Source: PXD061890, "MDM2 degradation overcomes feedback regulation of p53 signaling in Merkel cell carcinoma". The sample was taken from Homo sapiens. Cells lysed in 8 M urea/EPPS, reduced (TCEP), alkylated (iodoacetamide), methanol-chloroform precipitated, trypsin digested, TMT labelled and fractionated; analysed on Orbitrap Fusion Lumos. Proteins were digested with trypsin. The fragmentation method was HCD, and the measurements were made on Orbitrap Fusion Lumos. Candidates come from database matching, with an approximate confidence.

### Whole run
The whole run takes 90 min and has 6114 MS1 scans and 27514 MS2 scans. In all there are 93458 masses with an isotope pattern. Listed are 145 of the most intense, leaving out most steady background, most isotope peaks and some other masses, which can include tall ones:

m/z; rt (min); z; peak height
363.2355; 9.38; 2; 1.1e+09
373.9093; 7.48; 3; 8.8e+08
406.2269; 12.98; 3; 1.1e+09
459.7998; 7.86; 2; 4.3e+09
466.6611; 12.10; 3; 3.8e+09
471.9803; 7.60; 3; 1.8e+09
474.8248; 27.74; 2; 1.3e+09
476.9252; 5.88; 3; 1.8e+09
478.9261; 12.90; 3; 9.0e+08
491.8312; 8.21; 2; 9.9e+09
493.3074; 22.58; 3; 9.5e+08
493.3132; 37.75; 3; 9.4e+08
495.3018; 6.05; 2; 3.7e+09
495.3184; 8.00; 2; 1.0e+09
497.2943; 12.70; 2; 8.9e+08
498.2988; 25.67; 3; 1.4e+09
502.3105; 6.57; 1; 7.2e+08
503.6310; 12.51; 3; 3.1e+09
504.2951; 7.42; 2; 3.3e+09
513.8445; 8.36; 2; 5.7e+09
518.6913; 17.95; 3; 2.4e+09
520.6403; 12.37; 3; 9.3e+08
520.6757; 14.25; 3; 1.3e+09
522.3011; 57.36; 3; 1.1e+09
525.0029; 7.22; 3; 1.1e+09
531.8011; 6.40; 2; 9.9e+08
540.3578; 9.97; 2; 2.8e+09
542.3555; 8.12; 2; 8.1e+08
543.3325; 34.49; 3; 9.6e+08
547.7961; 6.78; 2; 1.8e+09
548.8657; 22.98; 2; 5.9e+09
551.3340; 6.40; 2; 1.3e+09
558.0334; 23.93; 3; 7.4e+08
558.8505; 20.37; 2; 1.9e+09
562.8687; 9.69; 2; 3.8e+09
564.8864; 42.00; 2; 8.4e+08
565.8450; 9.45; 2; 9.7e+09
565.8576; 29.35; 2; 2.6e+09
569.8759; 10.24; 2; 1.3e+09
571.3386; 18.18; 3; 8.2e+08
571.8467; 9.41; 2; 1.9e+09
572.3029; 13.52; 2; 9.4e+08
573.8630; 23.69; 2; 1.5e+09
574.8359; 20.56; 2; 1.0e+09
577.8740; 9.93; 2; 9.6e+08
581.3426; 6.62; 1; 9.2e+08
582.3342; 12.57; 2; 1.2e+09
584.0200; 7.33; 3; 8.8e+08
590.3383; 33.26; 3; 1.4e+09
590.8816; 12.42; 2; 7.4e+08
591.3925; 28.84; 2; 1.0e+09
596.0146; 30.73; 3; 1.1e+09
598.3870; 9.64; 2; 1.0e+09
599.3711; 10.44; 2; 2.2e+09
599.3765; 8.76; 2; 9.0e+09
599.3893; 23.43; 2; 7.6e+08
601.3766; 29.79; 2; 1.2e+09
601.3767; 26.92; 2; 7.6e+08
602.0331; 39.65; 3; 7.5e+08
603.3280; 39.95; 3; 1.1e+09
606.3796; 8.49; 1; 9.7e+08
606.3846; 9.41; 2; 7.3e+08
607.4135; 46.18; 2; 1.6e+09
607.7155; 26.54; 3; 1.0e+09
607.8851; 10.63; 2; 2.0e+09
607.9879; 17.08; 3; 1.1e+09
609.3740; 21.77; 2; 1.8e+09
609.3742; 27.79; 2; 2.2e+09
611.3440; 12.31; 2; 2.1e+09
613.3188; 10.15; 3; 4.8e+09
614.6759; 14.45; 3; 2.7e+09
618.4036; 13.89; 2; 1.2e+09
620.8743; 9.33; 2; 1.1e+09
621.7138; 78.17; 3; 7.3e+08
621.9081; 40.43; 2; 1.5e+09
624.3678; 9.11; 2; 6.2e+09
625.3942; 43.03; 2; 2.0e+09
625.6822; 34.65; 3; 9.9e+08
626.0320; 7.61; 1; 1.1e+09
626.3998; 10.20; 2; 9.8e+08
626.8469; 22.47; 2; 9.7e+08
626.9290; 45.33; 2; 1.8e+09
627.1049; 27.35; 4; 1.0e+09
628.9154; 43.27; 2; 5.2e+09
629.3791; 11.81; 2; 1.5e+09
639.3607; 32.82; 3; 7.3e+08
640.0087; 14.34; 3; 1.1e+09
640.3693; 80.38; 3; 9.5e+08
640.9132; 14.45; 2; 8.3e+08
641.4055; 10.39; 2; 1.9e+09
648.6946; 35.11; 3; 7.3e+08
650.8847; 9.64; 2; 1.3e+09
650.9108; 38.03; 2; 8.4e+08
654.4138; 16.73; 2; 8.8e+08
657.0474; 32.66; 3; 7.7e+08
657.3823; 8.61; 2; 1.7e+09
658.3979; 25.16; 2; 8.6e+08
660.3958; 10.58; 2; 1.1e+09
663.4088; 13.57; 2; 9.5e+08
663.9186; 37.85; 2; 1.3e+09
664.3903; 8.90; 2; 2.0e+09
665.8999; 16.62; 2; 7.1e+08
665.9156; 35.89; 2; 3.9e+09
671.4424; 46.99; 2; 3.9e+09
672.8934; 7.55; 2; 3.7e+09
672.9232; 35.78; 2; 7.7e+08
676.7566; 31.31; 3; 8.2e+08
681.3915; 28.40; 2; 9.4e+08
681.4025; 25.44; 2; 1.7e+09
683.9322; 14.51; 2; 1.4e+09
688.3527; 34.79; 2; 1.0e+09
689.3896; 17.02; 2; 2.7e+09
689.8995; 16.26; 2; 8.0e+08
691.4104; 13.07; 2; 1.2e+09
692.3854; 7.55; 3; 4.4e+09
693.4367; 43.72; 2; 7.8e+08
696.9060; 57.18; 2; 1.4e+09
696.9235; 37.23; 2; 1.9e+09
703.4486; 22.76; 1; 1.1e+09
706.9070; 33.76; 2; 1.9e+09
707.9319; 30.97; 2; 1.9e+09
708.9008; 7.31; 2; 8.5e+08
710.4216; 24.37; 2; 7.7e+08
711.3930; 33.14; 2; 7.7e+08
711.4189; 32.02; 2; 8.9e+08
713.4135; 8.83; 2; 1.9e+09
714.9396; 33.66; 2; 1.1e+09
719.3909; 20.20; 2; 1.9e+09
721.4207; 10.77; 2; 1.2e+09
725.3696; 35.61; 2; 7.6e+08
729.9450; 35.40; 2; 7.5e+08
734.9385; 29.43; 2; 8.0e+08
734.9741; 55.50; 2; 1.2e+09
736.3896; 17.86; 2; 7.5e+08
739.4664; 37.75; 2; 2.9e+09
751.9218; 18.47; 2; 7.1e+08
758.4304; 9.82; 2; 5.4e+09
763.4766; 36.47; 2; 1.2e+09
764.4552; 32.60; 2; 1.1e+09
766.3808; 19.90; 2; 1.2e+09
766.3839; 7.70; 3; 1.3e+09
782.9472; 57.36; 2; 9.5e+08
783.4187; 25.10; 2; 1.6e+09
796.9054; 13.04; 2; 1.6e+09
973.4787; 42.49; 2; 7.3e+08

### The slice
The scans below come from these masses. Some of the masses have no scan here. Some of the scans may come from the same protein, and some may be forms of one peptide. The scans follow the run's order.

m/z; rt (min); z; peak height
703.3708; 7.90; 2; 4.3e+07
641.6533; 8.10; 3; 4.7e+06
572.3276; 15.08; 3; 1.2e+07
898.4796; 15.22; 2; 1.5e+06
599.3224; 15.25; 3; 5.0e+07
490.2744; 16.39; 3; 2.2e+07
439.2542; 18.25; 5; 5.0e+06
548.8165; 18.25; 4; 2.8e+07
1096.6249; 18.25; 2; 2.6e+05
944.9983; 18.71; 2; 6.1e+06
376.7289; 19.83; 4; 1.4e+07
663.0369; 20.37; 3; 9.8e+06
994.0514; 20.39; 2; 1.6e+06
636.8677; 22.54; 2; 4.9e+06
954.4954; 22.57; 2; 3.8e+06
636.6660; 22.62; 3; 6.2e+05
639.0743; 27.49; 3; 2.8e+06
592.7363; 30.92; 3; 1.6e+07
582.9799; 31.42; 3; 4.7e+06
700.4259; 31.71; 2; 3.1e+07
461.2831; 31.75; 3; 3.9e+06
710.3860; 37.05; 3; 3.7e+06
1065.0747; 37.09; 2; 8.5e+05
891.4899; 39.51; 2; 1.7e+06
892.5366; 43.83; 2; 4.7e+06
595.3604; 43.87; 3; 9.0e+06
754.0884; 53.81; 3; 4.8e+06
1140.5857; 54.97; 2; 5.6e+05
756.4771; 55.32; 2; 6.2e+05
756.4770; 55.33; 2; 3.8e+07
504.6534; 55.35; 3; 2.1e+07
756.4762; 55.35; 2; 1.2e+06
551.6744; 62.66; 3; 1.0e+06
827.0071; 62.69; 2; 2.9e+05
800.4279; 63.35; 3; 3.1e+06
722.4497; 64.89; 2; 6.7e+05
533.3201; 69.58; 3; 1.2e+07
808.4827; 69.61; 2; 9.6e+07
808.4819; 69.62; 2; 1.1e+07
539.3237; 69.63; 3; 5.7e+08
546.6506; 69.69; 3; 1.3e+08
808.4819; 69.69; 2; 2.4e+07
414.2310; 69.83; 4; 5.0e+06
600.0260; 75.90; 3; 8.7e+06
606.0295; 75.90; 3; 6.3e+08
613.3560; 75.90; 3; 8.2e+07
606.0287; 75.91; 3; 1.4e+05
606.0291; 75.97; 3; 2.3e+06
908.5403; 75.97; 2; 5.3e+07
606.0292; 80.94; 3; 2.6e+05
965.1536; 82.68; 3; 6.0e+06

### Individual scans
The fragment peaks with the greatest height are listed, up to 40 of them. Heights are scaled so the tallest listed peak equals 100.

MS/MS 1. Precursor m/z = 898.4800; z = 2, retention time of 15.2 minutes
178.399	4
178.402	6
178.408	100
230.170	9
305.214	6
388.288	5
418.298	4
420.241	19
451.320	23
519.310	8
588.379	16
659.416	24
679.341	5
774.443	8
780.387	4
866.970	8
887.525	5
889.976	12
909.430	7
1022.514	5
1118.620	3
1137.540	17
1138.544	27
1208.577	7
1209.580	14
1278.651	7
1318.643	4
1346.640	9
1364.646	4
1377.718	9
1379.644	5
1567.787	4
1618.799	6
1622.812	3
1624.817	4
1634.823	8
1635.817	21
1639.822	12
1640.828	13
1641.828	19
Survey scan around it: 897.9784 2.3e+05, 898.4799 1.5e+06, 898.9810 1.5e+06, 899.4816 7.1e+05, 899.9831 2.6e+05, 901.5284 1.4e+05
Labelled peaks: 451.320: y1 +K(tmtpro), 588.379: y2 +H, 659.416: y3 +A, 774.443: y4 +D, 887.525: y5 +L, 420.241: b1 +(tmtpro)-D, 519.310: b2 +V, 679.341: b3 +C(cam), 780.387: b4 +T, 909.430: b5 +E, 1022.514: b6 +L, 1137.540: b7 +D, 1208.577: b8 +A, 305.214: tag ion
Peptide: (tmtpro)-DVC(cam)TELDAHK(tmtpro)
Certainty: 0.99

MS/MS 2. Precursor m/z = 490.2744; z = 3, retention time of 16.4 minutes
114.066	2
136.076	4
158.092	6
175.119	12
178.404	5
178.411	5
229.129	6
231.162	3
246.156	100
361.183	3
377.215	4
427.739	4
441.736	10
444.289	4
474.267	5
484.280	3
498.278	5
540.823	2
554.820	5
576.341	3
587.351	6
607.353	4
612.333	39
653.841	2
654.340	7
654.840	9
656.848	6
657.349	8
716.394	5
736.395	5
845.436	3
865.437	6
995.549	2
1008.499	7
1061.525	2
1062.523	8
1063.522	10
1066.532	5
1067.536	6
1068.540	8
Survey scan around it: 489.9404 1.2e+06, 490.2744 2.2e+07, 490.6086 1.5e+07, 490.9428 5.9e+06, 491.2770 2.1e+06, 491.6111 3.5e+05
Labelled peaks: 175.119: y1 +R, 246.156: y2 +A, 361.183: y3 +D, 474.267: y4 +L, 587.351: y5 +I, 716.394: y6 +E, 845.436: y7 +E, 1008.499: y8 +Y, 231.162: b1²⁺ +(tmtpro)-R, 377.215: b3²⁺ +YE, 441.736: b4²⁺ +E, 995.549: b5 +I, 498.278: b5²⁺, 554.820: b6²⁺ +L, 612.333: b7²⁺ +D, 158.092: y1-NH3, 229.129: y2-NH3, 607.353: b2-NH3, 736.395: b3-NH3, 865.437: b4-NH3, 136.076: Y immonium
Peptide: (tmtpro)-RYEEILDAR
Certainty: 0.99

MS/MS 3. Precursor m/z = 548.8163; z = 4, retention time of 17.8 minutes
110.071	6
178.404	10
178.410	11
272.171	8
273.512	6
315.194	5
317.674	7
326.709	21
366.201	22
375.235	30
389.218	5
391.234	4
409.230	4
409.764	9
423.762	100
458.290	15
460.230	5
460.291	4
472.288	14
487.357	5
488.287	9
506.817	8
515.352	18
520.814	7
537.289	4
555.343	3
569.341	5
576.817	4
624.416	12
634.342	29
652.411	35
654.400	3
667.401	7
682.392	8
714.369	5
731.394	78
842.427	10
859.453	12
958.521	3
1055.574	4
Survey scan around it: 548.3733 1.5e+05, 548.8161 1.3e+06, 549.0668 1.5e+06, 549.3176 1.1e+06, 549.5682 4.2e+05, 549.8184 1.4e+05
Labelled peaks: 272.171: y2 +PR, 409.230: y3 +H, 537.289: y4 +Q, 634.342: y5 +P, 317.674: y5²⁺, 731.394: y6 +P, 366.201: y6²⁺, 859.453: y7 +Q, 958.521: y8 +V, 1055.574: y9 +P, 576.817: y10²⁺ +P, 515.352: b2 +(tmtpro)-PL, 652.411: b3 +H, 326.709: b3²⁺, 375.235: b4²⁺ +P, 423.762: b5²⁺ +P, 472.288: b6²⁺ +P, 520.814: b7²⁺ +P, 569.341: b8²⁺ +P, 667.401: b10²⁺ +PV, 714.369: y6-NH3, 842.427: y7-NH3, 487.357: a2, 624.416: a3, 389.218: internal-PPPP, 391.234: internal-PPPV, 460.230: internal-PPQH, 488.287: internal-PPPPV, 110.071: H immonium
Peptide: (tmtpro)-PLHPPPPPPVQPPQHPR
Certainty: 0.99

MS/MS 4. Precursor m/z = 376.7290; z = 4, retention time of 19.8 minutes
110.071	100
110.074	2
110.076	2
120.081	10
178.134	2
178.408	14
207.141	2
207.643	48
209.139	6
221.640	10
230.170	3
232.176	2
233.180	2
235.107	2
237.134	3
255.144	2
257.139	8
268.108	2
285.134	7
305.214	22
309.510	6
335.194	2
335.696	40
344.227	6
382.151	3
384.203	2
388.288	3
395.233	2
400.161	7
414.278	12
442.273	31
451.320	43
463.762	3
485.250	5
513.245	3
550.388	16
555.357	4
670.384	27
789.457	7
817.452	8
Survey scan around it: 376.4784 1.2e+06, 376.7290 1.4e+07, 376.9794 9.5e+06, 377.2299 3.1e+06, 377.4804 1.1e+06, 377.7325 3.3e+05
Labelled peaks: 451.320: y1 +K(tmtpro), 550.388: y2 +V, 344.227: y3²⁺ +H, 442.273: b1 +(tmtpro)-H, 221.640: b1²⁺, 555.357: b2 +L, 670.384: b3 +D, 335.696: b3²⁺, 817.452: b4 +F, 414.278: a1, 789.457: a4, 209.139: internal-HV-CO, 237.134: internal-HV, 257.139: internal-FH-CO, 285.134: internal-FH, 384.203: internal-FHV, 400.161: internal-DFH, 513.245: internal-LDFH, 110.071: H immonium, 120.081: F immonium, 305.214: tag ion
Peptide: (tmtpro)-HLDFHVK(tmtpro)
Certainty: 0.99

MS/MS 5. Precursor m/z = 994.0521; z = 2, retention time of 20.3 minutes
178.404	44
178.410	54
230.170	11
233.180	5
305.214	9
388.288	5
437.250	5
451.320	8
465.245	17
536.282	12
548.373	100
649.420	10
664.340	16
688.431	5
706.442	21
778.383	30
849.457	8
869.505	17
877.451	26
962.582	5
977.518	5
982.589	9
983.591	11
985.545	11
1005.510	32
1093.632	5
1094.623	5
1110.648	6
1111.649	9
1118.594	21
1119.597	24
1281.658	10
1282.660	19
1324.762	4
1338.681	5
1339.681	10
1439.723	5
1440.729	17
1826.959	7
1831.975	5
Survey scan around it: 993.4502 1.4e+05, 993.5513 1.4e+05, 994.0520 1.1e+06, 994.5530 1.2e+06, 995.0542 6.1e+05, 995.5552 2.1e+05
Labelled peaks: 451.320: y1 +K(tmtpro), 548.373: y2 +P, 649.420: y3 +T, 706.442: y4 +G, 869.505: y5 +Y, 982.589: y6 +L, 1110.648: y7 +Q, 465.245: b1 +(tmtpro)-C(cam), 536.282: b2 +A, 664.340: b3 +Q, 778.383: b4 +N, 877.451: b5 +V, 1005.510: b6 +Q, 1118.594: b7 +L, 1281.658: b8 +Y, 1338.681: b9 +G, 1439.723: b10 +T, 688.431: y4-H2O, 437.250: a1, 849.457: a5, 977.518: a6, 985.545: p-NH3²⁺, 305.214: tag ion, 983.591: y6+i, 1119.597: b7+i
Peptide: (tmtpro)-C(cam)AQNVQLYGTPK(tmtpro)
Certainty: 0.99

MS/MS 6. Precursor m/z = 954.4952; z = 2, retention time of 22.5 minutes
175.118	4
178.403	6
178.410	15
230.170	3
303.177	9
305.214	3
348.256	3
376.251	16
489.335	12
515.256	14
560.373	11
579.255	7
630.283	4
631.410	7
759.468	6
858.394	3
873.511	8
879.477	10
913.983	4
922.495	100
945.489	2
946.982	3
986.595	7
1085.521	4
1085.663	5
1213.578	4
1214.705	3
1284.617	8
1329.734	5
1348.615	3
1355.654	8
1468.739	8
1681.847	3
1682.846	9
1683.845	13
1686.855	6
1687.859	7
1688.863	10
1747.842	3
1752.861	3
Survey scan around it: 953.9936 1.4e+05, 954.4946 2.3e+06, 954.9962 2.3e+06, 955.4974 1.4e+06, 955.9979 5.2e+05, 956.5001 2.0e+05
Labelled peaks: 175.118: y1 +R, 303.177: y2 +Q, 579.255: y4 +M(ox)E, 1348.615: y11, 376.251: b1 +(tmtpro)-A, 489.335: b2 +L, 560.373: b3 +A, 631.410: b4 +A, 759.468: b5 +Q, 873.511: b6 +N, 986.595: b7 +I, 1085.663: b8 +V, 1214.705: b9 +E, 1329.734: b10 +D, 515.256: y4-CH4SO, 858.394: y7-CH4SO, 1085.521: y9-CH4SO, 1213.578: y10-CH4SO, 630.283: y10-H2O²⁺, 1284.617: y11-CH4SO, 1355.654: y12-CH4SO, 1468.739: y13-CH4SO, 348.256: a1, 922.495: p-CH4SO²⁺, 945.489: p-H2O²⁺, 305.214: tag ion
Peptide: (tmtpro)-ALAAQNIVEDM(ox)EQR
Certainty: 0.99

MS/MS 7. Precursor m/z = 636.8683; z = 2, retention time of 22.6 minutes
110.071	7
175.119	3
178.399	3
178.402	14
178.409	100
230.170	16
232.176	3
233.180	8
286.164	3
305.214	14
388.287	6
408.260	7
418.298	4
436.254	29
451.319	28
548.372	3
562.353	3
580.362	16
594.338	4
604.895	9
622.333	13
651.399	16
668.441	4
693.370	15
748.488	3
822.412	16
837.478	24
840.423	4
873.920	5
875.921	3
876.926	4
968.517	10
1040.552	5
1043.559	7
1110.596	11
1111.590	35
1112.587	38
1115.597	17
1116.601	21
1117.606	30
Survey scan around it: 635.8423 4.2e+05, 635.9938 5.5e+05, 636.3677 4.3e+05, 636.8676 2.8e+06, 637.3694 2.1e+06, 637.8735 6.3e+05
Labelled peaks: 451.319: y1 +K(tmtpro), 580.362: y2 +E, 651.399: y3 +A, 622.333: b4, 693.370: b5 +A, 822.412: b6 +E, 562.353: y2-H2O, 594.338: a4, 305.214: tag ion
Peptide: (ac)-LFRYAEK(tmtpro)
Certainty: 0.45

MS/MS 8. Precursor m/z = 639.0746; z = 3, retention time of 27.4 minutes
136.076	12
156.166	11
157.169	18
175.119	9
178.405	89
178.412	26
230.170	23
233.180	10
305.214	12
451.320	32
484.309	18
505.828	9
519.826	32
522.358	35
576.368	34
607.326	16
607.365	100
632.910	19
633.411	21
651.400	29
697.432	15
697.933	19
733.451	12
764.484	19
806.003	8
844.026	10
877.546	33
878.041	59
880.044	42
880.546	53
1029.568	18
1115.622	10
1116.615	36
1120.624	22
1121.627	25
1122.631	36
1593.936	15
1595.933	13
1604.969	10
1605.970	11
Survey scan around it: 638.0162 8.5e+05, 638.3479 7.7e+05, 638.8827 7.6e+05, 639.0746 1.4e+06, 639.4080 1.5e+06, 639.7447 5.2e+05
Labelled peaks: 451.320: y1 +K(tmtpro), 522.358: y2 +A, 651.400: y3 +E, 764.484: y4 +L, 484.309: b3²⁺ +(tmtpro)-K(tmtpro)TE, 519.826: b4²⁺ +A, 576.368: b5²⁺ +L, 632.910: b6²⁺ +L, 697.432: b7²⁺ +E, 305.214: tag ion, 633.411: b6²⁺+i, 697.933: b7²⁺+i
Peptide: (tmtpro)-K(tmtpro)TEALLEAK(tmtpro)
Certainty: 0.99

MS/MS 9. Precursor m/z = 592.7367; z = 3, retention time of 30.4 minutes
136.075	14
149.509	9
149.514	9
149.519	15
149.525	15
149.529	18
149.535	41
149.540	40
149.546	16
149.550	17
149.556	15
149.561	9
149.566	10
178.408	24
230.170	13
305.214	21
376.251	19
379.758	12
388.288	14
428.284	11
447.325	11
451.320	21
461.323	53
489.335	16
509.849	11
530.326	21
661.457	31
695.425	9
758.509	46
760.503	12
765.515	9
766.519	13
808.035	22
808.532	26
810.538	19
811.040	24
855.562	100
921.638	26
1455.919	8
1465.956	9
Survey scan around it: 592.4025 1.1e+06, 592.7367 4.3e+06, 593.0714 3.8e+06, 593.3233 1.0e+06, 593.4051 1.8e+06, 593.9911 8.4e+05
Labelled peaks: 451.320: y1 +K(tmtpro), 661.457: y3 +PI, 758.509: y4 +P, 379.758: y4²⁺, 855.562: y5 +P, 428.284: y5²⁺, 376.251: b1 +(tmtpro)-A, 489.335: b2 +L, 921.638: b3 +K(tmtpro), 461.323: b3²⁺, 509.849: b4²⁺ +P, 305.214: tag ion
Peptide: (tmtpro)-ALK(tmtpro)PPPIK(tmtpro)
Certainty: 0.99

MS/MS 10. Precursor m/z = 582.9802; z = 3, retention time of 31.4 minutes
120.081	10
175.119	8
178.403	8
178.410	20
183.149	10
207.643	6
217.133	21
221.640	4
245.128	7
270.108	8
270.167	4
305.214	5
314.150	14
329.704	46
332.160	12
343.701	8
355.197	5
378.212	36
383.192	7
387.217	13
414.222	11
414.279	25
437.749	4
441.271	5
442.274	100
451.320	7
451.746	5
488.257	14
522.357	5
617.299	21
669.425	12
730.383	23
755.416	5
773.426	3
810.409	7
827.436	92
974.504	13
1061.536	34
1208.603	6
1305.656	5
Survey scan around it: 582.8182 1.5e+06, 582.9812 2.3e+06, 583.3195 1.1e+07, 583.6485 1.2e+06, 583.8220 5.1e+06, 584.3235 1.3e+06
Labelled peaks: 175.119: y1 +R, 488.257: y4 +NQA, 617.299: y5 +E, 730.383: y6 +L, 827.436: y7 +P, 414.222: y7²⁺, 974.504: y8 +F, 1061.536: y9 +S, 1208.603: y10 +F, 1305.656: y11 +P, 442.274: b1 +(tmtpro)-H, 221.640: b1²⁺, 270.167: b2²⁺ +P, 343.701: b3²⁺ +F, 773.426: b4 +S, 387.217: b4²⁺, 810.409: y7-NH3, 755.416: b4-H2O, 378.212: b4-H2O²⁺, 451.746: b5-H2O²⁺, 414.279: a1, 217.133: internal-PF-CO, 245.128: internal-PF, 314.150: internal-PFS-H2O, 332.160: internal-PFS, 120.081: F immonium, 305.214: tag ion
Peptide: (tmtpro)-HPFSFPLENQAR
Certainty: 0.99

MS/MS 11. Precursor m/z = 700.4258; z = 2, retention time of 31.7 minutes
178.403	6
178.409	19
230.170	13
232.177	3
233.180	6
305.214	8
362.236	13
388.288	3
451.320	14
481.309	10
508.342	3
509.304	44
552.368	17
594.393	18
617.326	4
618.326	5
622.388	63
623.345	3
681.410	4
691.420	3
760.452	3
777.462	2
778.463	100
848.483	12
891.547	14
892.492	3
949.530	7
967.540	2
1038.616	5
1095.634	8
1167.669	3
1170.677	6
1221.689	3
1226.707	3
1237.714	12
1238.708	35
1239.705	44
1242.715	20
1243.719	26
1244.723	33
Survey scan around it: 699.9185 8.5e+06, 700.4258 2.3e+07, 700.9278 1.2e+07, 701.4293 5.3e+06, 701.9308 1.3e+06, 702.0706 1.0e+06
Labelled peaks: 451.320: y1 +K(tmtpro), 552.368: y2 +T, 681.410: y3 +E, 778.463: y4 +P, 891.547: y5 +L, 1038.616: y6 +F, 362.236: b1 +(tmtpro)-G, 509.304: b2 +F, 622.388: b3 +L, 848.483: b5 +PE, 949.530: b6 +T, 760.452: y4-H2O, 481.309: a2, 594.393: a3, 691.420: p-H2O²⁺, 305.214: tag ion
Peptide: (tmtpro)-GFLPETK(tmtpro)
Certainty: 0.99

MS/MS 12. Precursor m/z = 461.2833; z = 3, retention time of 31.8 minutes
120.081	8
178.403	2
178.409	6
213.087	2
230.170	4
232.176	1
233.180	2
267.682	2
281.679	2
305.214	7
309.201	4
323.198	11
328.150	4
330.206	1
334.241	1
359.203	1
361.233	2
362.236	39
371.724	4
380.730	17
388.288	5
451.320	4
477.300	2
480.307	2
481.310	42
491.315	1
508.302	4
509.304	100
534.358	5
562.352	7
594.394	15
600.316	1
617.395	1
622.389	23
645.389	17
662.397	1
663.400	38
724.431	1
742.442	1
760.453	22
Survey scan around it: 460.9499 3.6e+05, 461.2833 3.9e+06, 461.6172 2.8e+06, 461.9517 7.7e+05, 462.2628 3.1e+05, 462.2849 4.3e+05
Against scan 11, the neutral mass is about 18.01 Da lighter. The peaks in common include that scan's b1, b2, b3 and y1. Moved by the same mass: scan 11's y2 to 534.358, y3 to 663.400, y4 to 760.453.
Labelled peaks: 451.320: y1 +K(tmtpro), 534.358: y2 +T(-h2o), 267.682: y2²⁺, 663.400: y3 +E, 760.453: y4 +P, 380.730: y4²⁺, 362.236: b1 +(tmtpro)-G, 509.304: b2 +F, 622.389: b3 +L, 645.389: y3-H2O, 323.198: y3-H2O²⁺, 742.442: y4-H2O, 371.724: y4-H2O²⁺, 334.241: a1, 481.310: a2, 594.394: a3, 213.087: internal-ET(-h2o), 120.081: F immonium, 305.214: tag ion
Peptide: (tmtpro)-GFLPET(-h2o)K(tmtpro)
Certainty: 0.90

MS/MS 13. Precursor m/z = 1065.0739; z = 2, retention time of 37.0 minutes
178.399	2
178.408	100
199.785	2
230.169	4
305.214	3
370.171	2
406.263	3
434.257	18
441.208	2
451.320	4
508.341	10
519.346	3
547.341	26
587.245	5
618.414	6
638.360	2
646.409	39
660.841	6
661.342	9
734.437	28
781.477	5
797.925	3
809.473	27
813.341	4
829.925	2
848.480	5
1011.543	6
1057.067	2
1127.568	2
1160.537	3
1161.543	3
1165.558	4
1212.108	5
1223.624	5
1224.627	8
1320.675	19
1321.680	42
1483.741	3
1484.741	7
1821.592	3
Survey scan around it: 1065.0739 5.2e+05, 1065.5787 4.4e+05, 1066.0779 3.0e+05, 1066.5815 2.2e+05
Labelled peaks: 451.320: y1 +K(tmtpro), 508.341: y2 +G, 734.437: y4 +PE, 848.480: y5 +N, 1011.543: y6 +Y, 1223.624: y8 +PD, 1320.675: y9 +P, 660.841: y9²⁺, 1483.741: y10 +Y, 434.257: b1 +(tmtpro)-E, 547.341: b2 +L, 646.409: b3 +V, 809.473: b4 +Y, 406.263: a1, 519.346: a2, 618.414: a3, 781.477: a4, 587.245: internal-PPDYN, 305.214: tag ion, 661.342: y9²⁺+i
Peptide: (tmtpro)-ELVYPPDYNPEGK(tmtpro)
Certainty: 0.99

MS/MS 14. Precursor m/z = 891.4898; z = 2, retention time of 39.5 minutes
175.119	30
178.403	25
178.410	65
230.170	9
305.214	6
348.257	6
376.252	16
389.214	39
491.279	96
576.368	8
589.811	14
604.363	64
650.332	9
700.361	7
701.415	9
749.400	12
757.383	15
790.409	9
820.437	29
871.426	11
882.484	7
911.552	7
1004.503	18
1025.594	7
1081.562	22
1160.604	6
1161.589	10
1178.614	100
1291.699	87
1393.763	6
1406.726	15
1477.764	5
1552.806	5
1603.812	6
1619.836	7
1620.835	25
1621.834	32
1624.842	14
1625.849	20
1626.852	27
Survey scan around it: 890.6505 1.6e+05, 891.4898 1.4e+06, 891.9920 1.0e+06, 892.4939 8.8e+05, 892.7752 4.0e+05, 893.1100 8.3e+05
Labelled peaks: 175.119: y1 +R, 389.214: y3 +VD, 700.361: y6 +PVD, 757.383: y7 +G, 871.426: y8 +N, 1081.562: y10 +PI, 1178.614: y11 +P, 589.811: y11²⁺, 1291.699: y12 +L, 1406.726: y13 +D, 376.252: b1 +(tmtpro)-A, 491.279: b2 +D, 604.363: b3 +L, 701.415: b4 +P, 911.552: b6 +PI, 1025.594: b7 +N, 1393.763: b11, 1160.604: y11-H2O, 1161.589: y11-NH3, 348.257: a1, 576.368: a3, 882.484: p-H2O²⁺, 305.214: tag ion
Peptide: (tmtpro)-ADLPPINGPVDVDR
Certainty: 0.99

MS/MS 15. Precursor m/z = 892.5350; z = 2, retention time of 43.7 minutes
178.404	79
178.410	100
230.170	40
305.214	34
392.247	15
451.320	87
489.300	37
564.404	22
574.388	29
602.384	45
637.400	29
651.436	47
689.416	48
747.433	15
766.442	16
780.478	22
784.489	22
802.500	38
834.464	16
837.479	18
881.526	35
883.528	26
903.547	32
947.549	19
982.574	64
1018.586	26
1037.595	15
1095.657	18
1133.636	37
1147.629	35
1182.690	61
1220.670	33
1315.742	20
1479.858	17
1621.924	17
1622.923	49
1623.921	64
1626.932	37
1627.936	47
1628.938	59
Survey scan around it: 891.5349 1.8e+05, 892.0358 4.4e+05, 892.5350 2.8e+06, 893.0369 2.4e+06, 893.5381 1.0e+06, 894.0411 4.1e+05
Labelled peaks: 451.320: y1 +K(tmtpro), 564.404: y2 +L, 651.436: y3 +S, 780.478: y4 +E, 881.526: y5 +T, 982.574: y6 +T, 1095.657: y7 +I, 1182.690: y8 +S, 489.300: b2 +(tmtpro)-PS, 602.384: b3 +I, 689.416: b4 +S, 802.500: b5 +I, 903.547: b6 +T, 1133.636: b8 +TE, 1220.670: b9 +S, 784.489: b5-H2O, 1315.742: b10-H2O, 574.388: a3, 883.528: p-H2O²⁺, 305.214: tag ion
Peptide: (tmtpro)-PSISITTESLK(tmtpro)
Certainty: 0.99

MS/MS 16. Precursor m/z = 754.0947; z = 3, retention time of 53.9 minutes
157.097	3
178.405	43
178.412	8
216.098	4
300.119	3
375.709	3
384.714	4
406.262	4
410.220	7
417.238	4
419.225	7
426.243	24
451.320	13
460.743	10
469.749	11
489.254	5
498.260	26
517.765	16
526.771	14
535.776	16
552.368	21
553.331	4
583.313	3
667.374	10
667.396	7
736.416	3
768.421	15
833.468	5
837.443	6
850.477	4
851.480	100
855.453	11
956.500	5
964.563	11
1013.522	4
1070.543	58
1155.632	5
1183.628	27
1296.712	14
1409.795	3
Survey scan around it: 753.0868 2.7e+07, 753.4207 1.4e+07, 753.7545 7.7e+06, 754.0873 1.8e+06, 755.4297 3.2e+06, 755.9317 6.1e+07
Labelled peaks: 451.320: y1 +K(tmtpro), 552.368: y2 +T, 667.396: y3 +D, 851.480: y5 +PS, 426.243: y5²⁺, 964.563: y6 +L, 406.262: b1 +(tmtpro)-T, 553.331: b2 +F, 667.374: b3 +N, 768.421: b4 +T, 855.453: b5 +S, 956.500: b6 +T, 1013.522: b7 +G, 1070.543: b8 +G, 1183.628: b9 +L, 1296.712: b10 +L, 1409.795: b11 +L, 736.416: y4-H2O, 833.468: y5-H2O, 417.238: y5-H2O²⁺, 837.443: b5-H2O, 1155.632: a9, 216.098: internal-NT, 300.119: internal-PSD
Peptide: (tmtpro)-TFNTSTGGLLLPSDTK(tmtpro)
Certainty: 0.99

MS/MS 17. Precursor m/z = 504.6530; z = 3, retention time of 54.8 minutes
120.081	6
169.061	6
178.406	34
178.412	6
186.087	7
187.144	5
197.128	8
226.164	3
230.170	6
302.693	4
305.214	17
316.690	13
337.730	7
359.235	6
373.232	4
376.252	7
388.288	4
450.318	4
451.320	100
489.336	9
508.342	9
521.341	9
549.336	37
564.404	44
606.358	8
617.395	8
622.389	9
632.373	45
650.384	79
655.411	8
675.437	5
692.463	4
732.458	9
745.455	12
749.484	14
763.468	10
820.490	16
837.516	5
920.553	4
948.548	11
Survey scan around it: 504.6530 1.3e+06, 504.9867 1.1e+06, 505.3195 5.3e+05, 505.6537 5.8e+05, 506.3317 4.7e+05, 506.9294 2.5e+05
Labelled peaks: 451.320: y1 +K(tmtpro), 226.164: y1²⁺, 564.404: y2 +L, 692.463: y3 +Q, 749.484: y4 +G, 549.336: b2 +(tmtpro)-PF, 650.384: b3 +T, 763.468: b4 +L, 820.490: b5 +G, 948.548: b6 +Q, 675.437: y3-NH3, 732.458: y4-NH3, 632.373: b3-H2O, 745.455: b4-H2O, 521.341: a2, 622.389: a3, 920.553: a6, 186.087: internal-GQ, 120.081: F immonium, 305.214: tag ion
Peptide: (tmtpro)-PFTLGQLK(tmtpro)
Certainty: 0.99

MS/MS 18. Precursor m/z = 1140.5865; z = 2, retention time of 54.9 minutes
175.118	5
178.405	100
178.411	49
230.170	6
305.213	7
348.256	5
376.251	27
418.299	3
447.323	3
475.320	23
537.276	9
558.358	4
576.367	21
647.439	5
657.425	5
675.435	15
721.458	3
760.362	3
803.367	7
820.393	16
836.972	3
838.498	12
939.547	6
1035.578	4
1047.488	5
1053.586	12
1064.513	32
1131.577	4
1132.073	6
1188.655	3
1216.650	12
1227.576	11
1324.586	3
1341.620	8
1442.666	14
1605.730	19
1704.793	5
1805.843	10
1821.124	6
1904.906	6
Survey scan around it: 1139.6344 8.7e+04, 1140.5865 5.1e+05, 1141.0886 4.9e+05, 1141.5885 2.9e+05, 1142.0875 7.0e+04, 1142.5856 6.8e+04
Labelled peaks: 175.118: y1 +R, 537.276: y4 +TFN, 820.393: y7 +PGE, 1064.513: y9 +PF, 1227.576: y10 +Y, 1341.620: y11 +N, 1442.666: y12 +T, 1605.730: y13 +Y, 803.367: y13²⁺, 1704.793: y14 +V, 1805.843: y15 +T, 1904.906: y16 +V, 376.251: b1 +(tmtpro)-A, 475.320: b2 +V, 576.367: b3 +T, 675.435: b4 +V, 838.498: b5 +Y, 939.547: b6 +T, 1053.586: b7 +N, 1216.650: b8 +Y, 1047.488: y9-NH3, 1324.586: y11-NH3, 558.358: b3-H2O, 657.425: b4-H2O, 1035.578: b7-H2O, 348.256: a1, 447.323: a2, 647.439: a4, 1188.655: a8, 1131.577: p-H2O²⁺, 1132.073: p-NH3²⁺, 305.213: tag ion
Peptide: (tmtpro)-AVTVYTNYPFPGETFNR
Certainty: 0.99

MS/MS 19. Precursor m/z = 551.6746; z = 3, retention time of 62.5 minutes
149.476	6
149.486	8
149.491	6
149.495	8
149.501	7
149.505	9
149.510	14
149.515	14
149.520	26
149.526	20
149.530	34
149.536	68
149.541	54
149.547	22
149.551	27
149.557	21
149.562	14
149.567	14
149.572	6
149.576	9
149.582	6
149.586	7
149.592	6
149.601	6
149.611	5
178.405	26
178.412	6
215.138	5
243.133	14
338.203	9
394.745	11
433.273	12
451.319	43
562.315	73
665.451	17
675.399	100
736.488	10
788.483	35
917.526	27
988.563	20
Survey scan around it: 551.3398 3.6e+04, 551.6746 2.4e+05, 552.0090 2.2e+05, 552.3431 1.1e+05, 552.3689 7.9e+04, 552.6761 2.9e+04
Labelled peaks: 451.319: y1 +K(tmtpro), 665.451: y3 +LT, 736.488: y4 +A, 433.273: b1 +(tmtpro)-Q, 562.315: b2 +E, 675.399: b3 +L, 788.483: b4 +L, 917.526: b5 +E, 988.563: b6 +A, 215.138: internal-LT, 243.133: internal-EL
Peptide: (tmtpro)-QELLEALTK(tmtpro)
Certainty: 0.99

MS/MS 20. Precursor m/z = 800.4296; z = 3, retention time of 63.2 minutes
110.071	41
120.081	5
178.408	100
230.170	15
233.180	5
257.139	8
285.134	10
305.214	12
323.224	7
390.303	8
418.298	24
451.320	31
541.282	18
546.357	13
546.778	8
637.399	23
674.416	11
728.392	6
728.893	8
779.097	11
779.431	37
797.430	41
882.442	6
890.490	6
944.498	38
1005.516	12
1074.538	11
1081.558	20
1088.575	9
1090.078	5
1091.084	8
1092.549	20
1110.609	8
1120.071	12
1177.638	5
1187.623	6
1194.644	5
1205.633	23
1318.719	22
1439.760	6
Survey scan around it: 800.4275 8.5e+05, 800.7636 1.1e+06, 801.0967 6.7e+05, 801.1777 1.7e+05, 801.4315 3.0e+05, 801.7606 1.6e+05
Labelled peaks: 451.320: y1 +K(tmtpro), 637.399: y2 +W, 797.430: y3 +C(cam), 944.498: y4 +F, 1081.558: y5 +H, 541.282: y5²⁺, 1194.644: y6 +I, 418.298: b1 +(tmtpro)-I, 546.357: b2 +Q, 674.416: b3 +Q, 890.490: b5 +TD, 1005.516: b6 +D, 1092.549: b7 +S, 1205.633: b8 +L, 1318.719: b9 +I, 728.392: b10²⁺ +H, 1074.538: b7-H2O, 1187.623: b8-H2O, 390.303: a1, 1177.638: a8, 257.139: internal-HF-CO, 285.134: internal-HF, 110.071: H immonium, 120.081: F immonium, 305.214: tag ion, 728.893: b10²⁺+i
Peptide: (tmtpro)-IQQTDDSLIHFC(cam)WK(tmtpro)
Certainty: 0.99

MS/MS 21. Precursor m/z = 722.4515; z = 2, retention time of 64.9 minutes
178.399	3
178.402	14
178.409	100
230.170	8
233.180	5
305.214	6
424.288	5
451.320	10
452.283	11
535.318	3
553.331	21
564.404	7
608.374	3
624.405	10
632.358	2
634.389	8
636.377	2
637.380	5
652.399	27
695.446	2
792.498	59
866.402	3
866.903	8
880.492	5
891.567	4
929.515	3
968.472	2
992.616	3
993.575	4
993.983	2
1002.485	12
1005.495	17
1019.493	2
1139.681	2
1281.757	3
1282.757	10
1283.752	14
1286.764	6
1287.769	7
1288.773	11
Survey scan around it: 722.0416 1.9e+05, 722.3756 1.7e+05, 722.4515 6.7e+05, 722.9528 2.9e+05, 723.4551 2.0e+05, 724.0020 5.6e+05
Labelled peaks: 451.320: y1 +K(tmtpro), 564.404: y2 +L, 695.446: y3 +M, 792.498: y4 +P, 891.567: y5 +V, 992.616: y6 +T, 452.283: b1 +(tmtpro)-F, 553.331: b2 +T, 652.399: b3 +V, 880.492: b5 +PM, 993.575: b6 +L, 535.318: b2-H2O, 634.389: b3-H2O, 424.288: a1, 624.405: a3, 305.214: tag ion
Peptide: (tmtpro)-FTVPMLK(tmtpro)
Certainty: 0.99

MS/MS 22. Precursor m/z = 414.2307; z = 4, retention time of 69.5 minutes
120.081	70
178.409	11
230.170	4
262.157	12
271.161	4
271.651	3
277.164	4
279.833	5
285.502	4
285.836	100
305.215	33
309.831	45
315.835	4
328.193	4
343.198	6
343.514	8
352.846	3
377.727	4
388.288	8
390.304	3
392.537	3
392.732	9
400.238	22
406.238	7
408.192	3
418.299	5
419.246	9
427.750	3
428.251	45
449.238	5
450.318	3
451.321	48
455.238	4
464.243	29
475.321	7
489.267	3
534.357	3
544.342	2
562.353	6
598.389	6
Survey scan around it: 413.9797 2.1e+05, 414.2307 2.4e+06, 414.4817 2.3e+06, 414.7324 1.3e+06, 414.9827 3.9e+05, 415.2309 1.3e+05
Labelled peaks: 451.321: y1 +K(tmtpro), 598.389: y2 +F, 418.299: b1 +(tmtpro)-L, 475.321: b2 +G, 562.353: b3 +S, 544.342: b3-H2O, 390.304: a1, 534.357: a3, 120.081: F immonium, 305.215: tag ion
Peptide: (tmtpro)-LGSLVDEFK(tmtpro) and a calcium ion in place of two protons (+37.947 Da), position not fixed by the fragments
Certainty: 0.90

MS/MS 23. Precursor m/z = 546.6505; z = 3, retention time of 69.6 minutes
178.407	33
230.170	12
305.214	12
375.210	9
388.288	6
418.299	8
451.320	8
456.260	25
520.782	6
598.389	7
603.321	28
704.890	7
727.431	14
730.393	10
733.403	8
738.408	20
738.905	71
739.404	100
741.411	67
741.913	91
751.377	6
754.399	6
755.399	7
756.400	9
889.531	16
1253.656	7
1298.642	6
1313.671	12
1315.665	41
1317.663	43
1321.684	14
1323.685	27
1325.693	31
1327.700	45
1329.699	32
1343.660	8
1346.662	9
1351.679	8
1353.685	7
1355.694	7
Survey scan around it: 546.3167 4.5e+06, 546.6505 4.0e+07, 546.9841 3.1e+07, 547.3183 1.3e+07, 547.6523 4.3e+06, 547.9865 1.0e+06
Labelled peaks: 451.320: y1 +K(tmtpro), 598.389: y2 +F, 727.431: y3 +E, 418.299: b1 +(tmtpro)-L, 305.214: tag ion
Peptide: (tmtpro)-LGSLVDEFK(tmtpro) with a sodium ion in place of a proton (+21.982 Da) (unlocalised)
Certainty: 0.40

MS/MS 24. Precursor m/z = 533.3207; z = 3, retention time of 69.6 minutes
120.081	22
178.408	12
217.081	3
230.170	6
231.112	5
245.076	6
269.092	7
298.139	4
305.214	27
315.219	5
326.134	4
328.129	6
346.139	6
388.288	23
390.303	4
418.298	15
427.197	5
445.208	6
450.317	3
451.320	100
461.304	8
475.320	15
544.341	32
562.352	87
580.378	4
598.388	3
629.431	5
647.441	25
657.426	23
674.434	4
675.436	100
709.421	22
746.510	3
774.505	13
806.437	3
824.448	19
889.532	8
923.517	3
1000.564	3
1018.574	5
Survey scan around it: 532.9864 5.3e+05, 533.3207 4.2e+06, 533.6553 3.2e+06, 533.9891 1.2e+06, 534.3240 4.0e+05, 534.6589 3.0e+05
Labelled peaks: no ion series assigned
Peptide: not identified

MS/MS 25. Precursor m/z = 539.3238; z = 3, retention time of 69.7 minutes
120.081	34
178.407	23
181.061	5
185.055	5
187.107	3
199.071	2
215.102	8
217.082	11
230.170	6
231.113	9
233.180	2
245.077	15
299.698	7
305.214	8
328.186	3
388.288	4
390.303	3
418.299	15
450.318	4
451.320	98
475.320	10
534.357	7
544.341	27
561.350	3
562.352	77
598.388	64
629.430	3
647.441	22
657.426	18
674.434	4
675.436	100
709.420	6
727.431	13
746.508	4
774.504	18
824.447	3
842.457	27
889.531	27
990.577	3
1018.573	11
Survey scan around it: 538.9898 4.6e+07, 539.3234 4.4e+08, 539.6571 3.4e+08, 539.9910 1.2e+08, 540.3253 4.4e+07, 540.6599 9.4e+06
Compared with scan 22, the neutral mass is about 37.94 Da lighter. Recurring here: scan 22's b1, b2, b3, y1 and y2.
Labelled peaks: 451.320: y1 +K(tmtpro), 598.388: y2 +F, 299.698: y2²⁺, 727.431: y3 +E, 842.457: y4 +D, 418.299: b1 +(tmtpro)-L, 475.320: b2 +G, 562.352: b3 +S, 675.436: b4 +L, 774.504: b5 +V, 889.531: b6 +D, 1018.573: b7 +E, 709.420: y3-H2O, 824.447: y4-H2O, 544.341: b3-H2O, 657.426: b4-H2O, 390.303: a1, 534.357: a3, 647.441: a4, 746.508: a5, 990.577: a7, 187.107: internal-VD-CO, 215.102: internal-VD, 217.082: internal-DE-CO, 245.077: internal-DE, 328.186: internal-LVD, 120.081: F immonium, 305.214: tag ion
Peptide: (tmtpro)-LGSLVDEFK(tmtpro)
Certainty: 0.99

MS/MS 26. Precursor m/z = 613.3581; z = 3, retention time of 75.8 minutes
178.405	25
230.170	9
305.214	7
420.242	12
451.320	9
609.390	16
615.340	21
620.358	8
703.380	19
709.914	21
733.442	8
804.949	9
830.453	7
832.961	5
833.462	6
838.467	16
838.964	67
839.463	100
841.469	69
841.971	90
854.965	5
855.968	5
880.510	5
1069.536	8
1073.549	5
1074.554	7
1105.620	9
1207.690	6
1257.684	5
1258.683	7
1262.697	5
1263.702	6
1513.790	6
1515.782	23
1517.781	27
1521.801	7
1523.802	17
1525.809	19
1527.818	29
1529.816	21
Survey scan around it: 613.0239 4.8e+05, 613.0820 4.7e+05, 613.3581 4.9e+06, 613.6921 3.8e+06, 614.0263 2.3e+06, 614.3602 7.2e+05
Labelled peaks: 451.320: y1 +K(tmtpro), 609.390: y3 +AS, 1105.620: y7, 709.914: y10²⁺ +SLI, 420.242: b1 +(tmtpro)-D, 620.358: b3 +SL, 733.442: b4 +I, 880.510: b5 +F, 305.214: tag ion
Peptide: (tmtpro)-DSLIFLVDASK(tmtpro) plus a sodium ion in place of a proton (+21.982 Da), site not determined
Certainty: 0.40

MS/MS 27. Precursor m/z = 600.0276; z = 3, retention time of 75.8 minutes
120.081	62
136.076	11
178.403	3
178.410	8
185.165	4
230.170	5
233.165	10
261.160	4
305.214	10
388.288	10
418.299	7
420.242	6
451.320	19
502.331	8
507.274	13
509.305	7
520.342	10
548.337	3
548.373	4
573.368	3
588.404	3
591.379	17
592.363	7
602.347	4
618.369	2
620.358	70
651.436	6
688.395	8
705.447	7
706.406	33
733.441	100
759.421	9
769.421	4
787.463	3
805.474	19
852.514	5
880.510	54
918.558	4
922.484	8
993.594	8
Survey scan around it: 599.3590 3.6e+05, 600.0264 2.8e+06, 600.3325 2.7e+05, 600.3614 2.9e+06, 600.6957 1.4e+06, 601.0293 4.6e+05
Labelled peaks: 451.320: y1 +K(tmtpro), 520.342: y2 +S(-h2o), 591.379: y3 +A, 706.406: y4 +D, 805.474: y5 +V, 918.558: y6 +L, 420.242: b1 +(tmtpro)-D, 507.274: b2 +S, 620.358: b3 +L, 733.441: b4 +I, 880.510: b5 +F, 993.594: b6 +L, 502.331: y2-H2O, 573.368: y3-H2O, 688.395: y4-H2O, 787.463: y5-H2O, 602.347: b3-H2O, 592.363: a3, 705.447: a4, 852.514: a5, 233.165: internal-IF-CO, 261.160: internal-IF, 120.081: F immonium, 305.214: tag ion
Peptide: (tmtpro)-DSLIFLVDAS(-h2o)K(tmtpro)
Certainty: 0.90

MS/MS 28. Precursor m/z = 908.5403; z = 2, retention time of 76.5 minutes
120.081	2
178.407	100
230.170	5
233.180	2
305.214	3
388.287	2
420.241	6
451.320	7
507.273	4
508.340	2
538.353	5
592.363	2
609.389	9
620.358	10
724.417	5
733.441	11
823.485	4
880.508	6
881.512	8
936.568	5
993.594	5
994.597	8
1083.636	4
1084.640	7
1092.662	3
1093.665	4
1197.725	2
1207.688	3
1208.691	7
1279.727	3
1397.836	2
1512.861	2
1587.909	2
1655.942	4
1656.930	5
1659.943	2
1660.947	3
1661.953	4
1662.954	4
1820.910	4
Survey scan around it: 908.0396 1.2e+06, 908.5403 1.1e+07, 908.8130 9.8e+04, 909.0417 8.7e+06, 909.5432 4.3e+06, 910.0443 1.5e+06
Compared with scan 27, this peptide measures about 18.01 Da heavier. The peaks in common include scan 27's b1, b2, b3, b4, b5, b6 and y1. Shifted by that mass: scan 27's y2 to 538.353, y3 to 609.389, y4 to 724.417, y5 to 823.485, y6 to 936.568.
Labelled peaks: 451.320: y1 +K(tmtpro), 538.353: y2 +S, 609.389: y3 +A, 724.417: y4 +D, 823.485: y5 +V, 936.568: y6 +L, 1083.636: y7 +F, 420.241: b1 +(tmtpro)-D, 507.273: b2 +S, 620.358: b3 +L, 733.441: b4 +I, 880.508: b5 +F, 993.594: b6 +L, 1092.662: b7 +V, 1207.688: b8 +D, 592.363: a3, 120.081: F immonium, 305.214: tag ion, 1093.665: b7+i
Peptide: (tmtpro)-DSLIFLVDASK(tmtpro)
Certainty: 0.99

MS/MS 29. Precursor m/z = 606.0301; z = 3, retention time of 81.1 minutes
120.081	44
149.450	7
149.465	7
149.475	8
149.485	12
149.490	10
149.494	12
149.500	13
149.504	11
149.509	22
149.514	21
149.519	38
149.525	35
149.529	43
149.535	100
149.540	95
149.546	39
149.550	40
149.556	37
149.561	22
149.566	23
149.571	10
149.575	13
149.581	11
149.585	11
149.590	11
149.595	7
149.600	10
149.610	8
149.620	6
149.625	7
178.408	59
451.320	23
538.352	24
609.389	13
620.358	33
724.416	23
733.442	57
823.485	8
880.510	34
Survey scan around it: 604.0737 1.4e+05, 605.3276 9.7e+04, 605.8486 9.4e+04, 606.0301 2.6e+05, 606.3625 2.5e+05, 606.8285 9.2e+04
Same neutral mass as scan 28, in a different charge state, but 5 min later. Recurring here: that scan's b3, b4, b5, y1, y2, y3, y4 and y5.
Labelled peaks: 451.320: y1 +K(tmtpro), 538.352: y2 +S, 609.389: y3 +A, 724.416: y4 +D, 823.485: y5 +V, 620.358: b3 +(tmtpro)-DSL, 733.442: b4 +I, 880.510: b5 +F, 120.081: F immonium
Peptide: (tmtpro)-DSLIFLVDASK(tmtpro)
Certainty: 0.99

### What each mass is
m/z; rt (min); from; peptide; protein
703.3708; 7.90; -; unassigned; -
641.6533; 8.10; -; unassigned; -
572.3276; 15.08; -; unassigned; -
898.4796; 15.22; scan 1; (tmtpro)-DVC(cam)TELDAHK(tmtpro); GOLGA4
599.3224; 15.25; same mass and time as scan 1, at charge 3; (tmtpro)-DVC(cam)TELDAHK(tmtpro); GOLGA4
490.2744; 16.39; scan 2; (tmtpro)-RYEEILDAR; GOLGA4
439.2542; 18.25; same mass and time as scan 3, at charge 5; (tmtpro)-PLHPPPPPPVQPPQHPR; ACIN1
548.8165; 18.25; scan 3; (tmtpro)-PLHPPPPPPVQPPQHPR; ACIN1
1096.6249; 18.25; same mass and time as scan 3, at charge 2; (tmtpro)-PLHPPPPPPVQPPQHPR; ACIN1
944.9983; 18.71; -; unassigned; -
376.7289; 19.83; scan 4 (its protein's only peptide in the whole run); (tmtpro)-HLDFHVK(tmtpro); PRKX (or a close relative) (rests on one peptide)
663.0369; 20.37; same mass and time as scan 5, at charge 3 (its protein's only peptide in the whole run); (tmtpro)-C(cam)AQNVQLYGTPK(tmtpro); FAM76A (rests on one peptide)
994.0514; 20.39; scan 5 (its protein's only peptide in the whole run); (tmtpro)-C(cam)AQNVQLYGTPK(tmtpro); FAM76A (rests on one peptide)
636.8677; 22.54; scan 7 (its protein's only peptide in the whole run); (ac)-LFRYAEK(tmtpro) (only a guess); EVI2B, if the peptide is right (rests on one peptide)
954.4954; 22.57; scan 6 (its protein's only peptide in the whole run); (tmtpro)-ALAAQNIVEDM(ox)EQR; UAP1 (rests on one peptide)
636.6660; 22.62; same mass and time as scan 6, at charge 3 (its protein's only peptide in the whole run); (tmtpro)-ALAAQNIVEDM(ox)EQR; UAP1 (rests on one peptide)
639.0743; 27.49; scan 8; (tmtpro)-K(tmtpro)TEALLEAK(tmtpro); GOLGA4
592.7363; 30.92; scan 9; (tmtpro)-ALK(tmtpro)PPPIK(tmtpro); XRCC6
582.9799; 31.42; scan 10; (tmtpro)-HPFSFPLENQAR; MYBBP1A
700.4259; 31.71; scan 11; (tmtpro)-GFLPETK(tmtpro); MYBBP1A
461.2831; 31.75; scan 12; (tmtpro)-GFLPET(-h2o)K(tmtpro); MYBBP1A
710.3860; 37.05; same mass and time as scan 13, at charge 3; (tmtpro)-ELVYPPDYNPEGK(tmtpro); XRCC6
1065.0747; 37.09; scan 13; (tmtpro)-ELVYPPDYNPEGK(tmtpro); XRCC6
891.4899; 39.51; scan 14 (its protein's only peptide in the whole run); (tmtpro)-ADLPPINGPVDVDR; OTOF (rests on one peptide)
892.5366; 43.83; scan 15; (tmtpro)-PSISITTESLK(tmtpro); ACIN1
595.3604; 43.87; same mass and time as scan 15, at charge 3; (tmtpro)-PSISITTESLK(tmtpro); ACIN1
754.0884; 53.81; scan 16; (tmtpro)-TFNTSTGGLLLPSDTK(tmtpro); XRCC6
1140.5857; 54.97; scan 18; (tmtpro)-AVTVYTNYPFPGETFNR; AGL
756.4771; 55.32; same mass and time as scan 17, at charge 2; (tmtpro)-PFTLGQLK(tmtpro); ACIN1
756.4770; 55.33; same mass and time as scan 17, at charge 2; (tmtpro)-PFTLGQLK(tmtpro); ACIN1
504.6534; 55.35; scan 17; (tmtpro)-PFTLGQLK(tmtpro); ACIN1
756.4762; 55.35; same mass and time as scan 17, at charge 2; (tmtpro)-PFTLGQLK(tmtpro); ACIN1
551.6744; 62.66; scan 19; (tmtpro)-QELLEALTK(tmtpro); XRCC6
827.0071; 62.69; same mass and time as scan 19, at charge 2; (tmtpro)-QELLEALTK(tmtpro); XRCC6
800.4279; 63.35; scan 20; (tmtpro)-IQQTDDSLIHFC(cam)WK(tmtpro); ADRM1
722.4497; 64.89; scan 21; (tmtpro)-FTVPMLK(tmtpro); XRCC6
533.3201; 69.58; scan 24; unassigned; -
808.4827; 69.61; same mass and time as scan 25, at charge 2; (tmtpro)-LGSLVDEFK(tmtpro); XRCC6
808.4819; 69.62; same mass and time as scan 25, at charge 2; (tmtpro)-LGSLVDEFK(tmtpro); XRCC6
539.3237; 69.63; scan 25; (tmtpro)-LGSLVDEFK(tmtpro); XRCC6
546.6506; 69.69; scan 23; (tmtpro)-LGSLVDEFK(tmtpro) + a sodium ion in place of a proton (+21.982 Da) (site open) (only a guess); XRCC6, if the peptide is right
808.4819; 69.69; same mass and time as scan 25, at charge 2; (tmtpro)-LGSLVDEFK(tmtpro); XRCC6
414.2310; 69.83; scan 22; (tmtpro)-LGSLVDEFK(tmtpro) plus a calcium ion in place of two protons (+37.947 Da), site not determined; XRCC6
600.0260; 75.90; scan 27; (tmtpro)-DSLIFLVDAS(-h2o)K(tmtpro); XRCC6
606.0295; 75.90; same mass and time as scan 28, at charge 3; (tmtpro)-DSLIFLVDASK(tmtpro); XRCC6
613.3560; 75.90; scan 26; (tmtpro)-DSLIFLVDASK(tmtpro) with a sodium ion in place of a proton (+21.982 Da) (unlocalised) (only a guess); XRCC6, if the peptide is right
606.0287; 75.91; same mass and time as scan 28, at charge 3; (tmtpro)-DSLIFLVDASK(tmtpro); XRCC6
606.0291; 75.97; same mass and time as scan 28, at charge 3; (tmtpro)-DSLIFLVDASK(tmtpro); XRCC6
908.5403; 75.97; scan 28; (tmtpro)-DSLIFLVDASK(tmtpro); XRCC6
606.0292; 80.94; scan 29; (tmtpro)-DSLIFLVDASK(tmtpro); XRCC6
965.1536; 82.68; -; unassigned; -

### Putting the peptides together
- Scans 1, 2 and 8: 3 peptides of Golgin subfamily A member 4 (GOLGA4, Q13439). These scans cover residues 851-860, 1223-1231 and 2058-2066 of its 2230 residues.
- Scans 3, 15 and 17: 3 peptides of Apoptotic chromatin condensation inducer in the nucleus (ACIN1, Q9UKV3). These scans cover residues 862-872, 1022-1029 and 1116-1132 of its 1341 residues.
- Scans 9, 13, 16, 19, 21, 22, 25, 27, 28 and 29: 7 peptides of X-ray repair cross-complementing protein 6 (XRCC6, P12956). These scans cover residues 36-46, 280-287, 302-317, 518-539, 576-582 and 597-605 of its 609 residues. Scans 23 and 26 may belong here too.
- Scans 10, 11 and 12: 2 peptides of Myb-binding protein 1A (MYBBP1A, Q9BQG0). These scans cover residues 499-510 and 1173-1179 of its 1328 residues.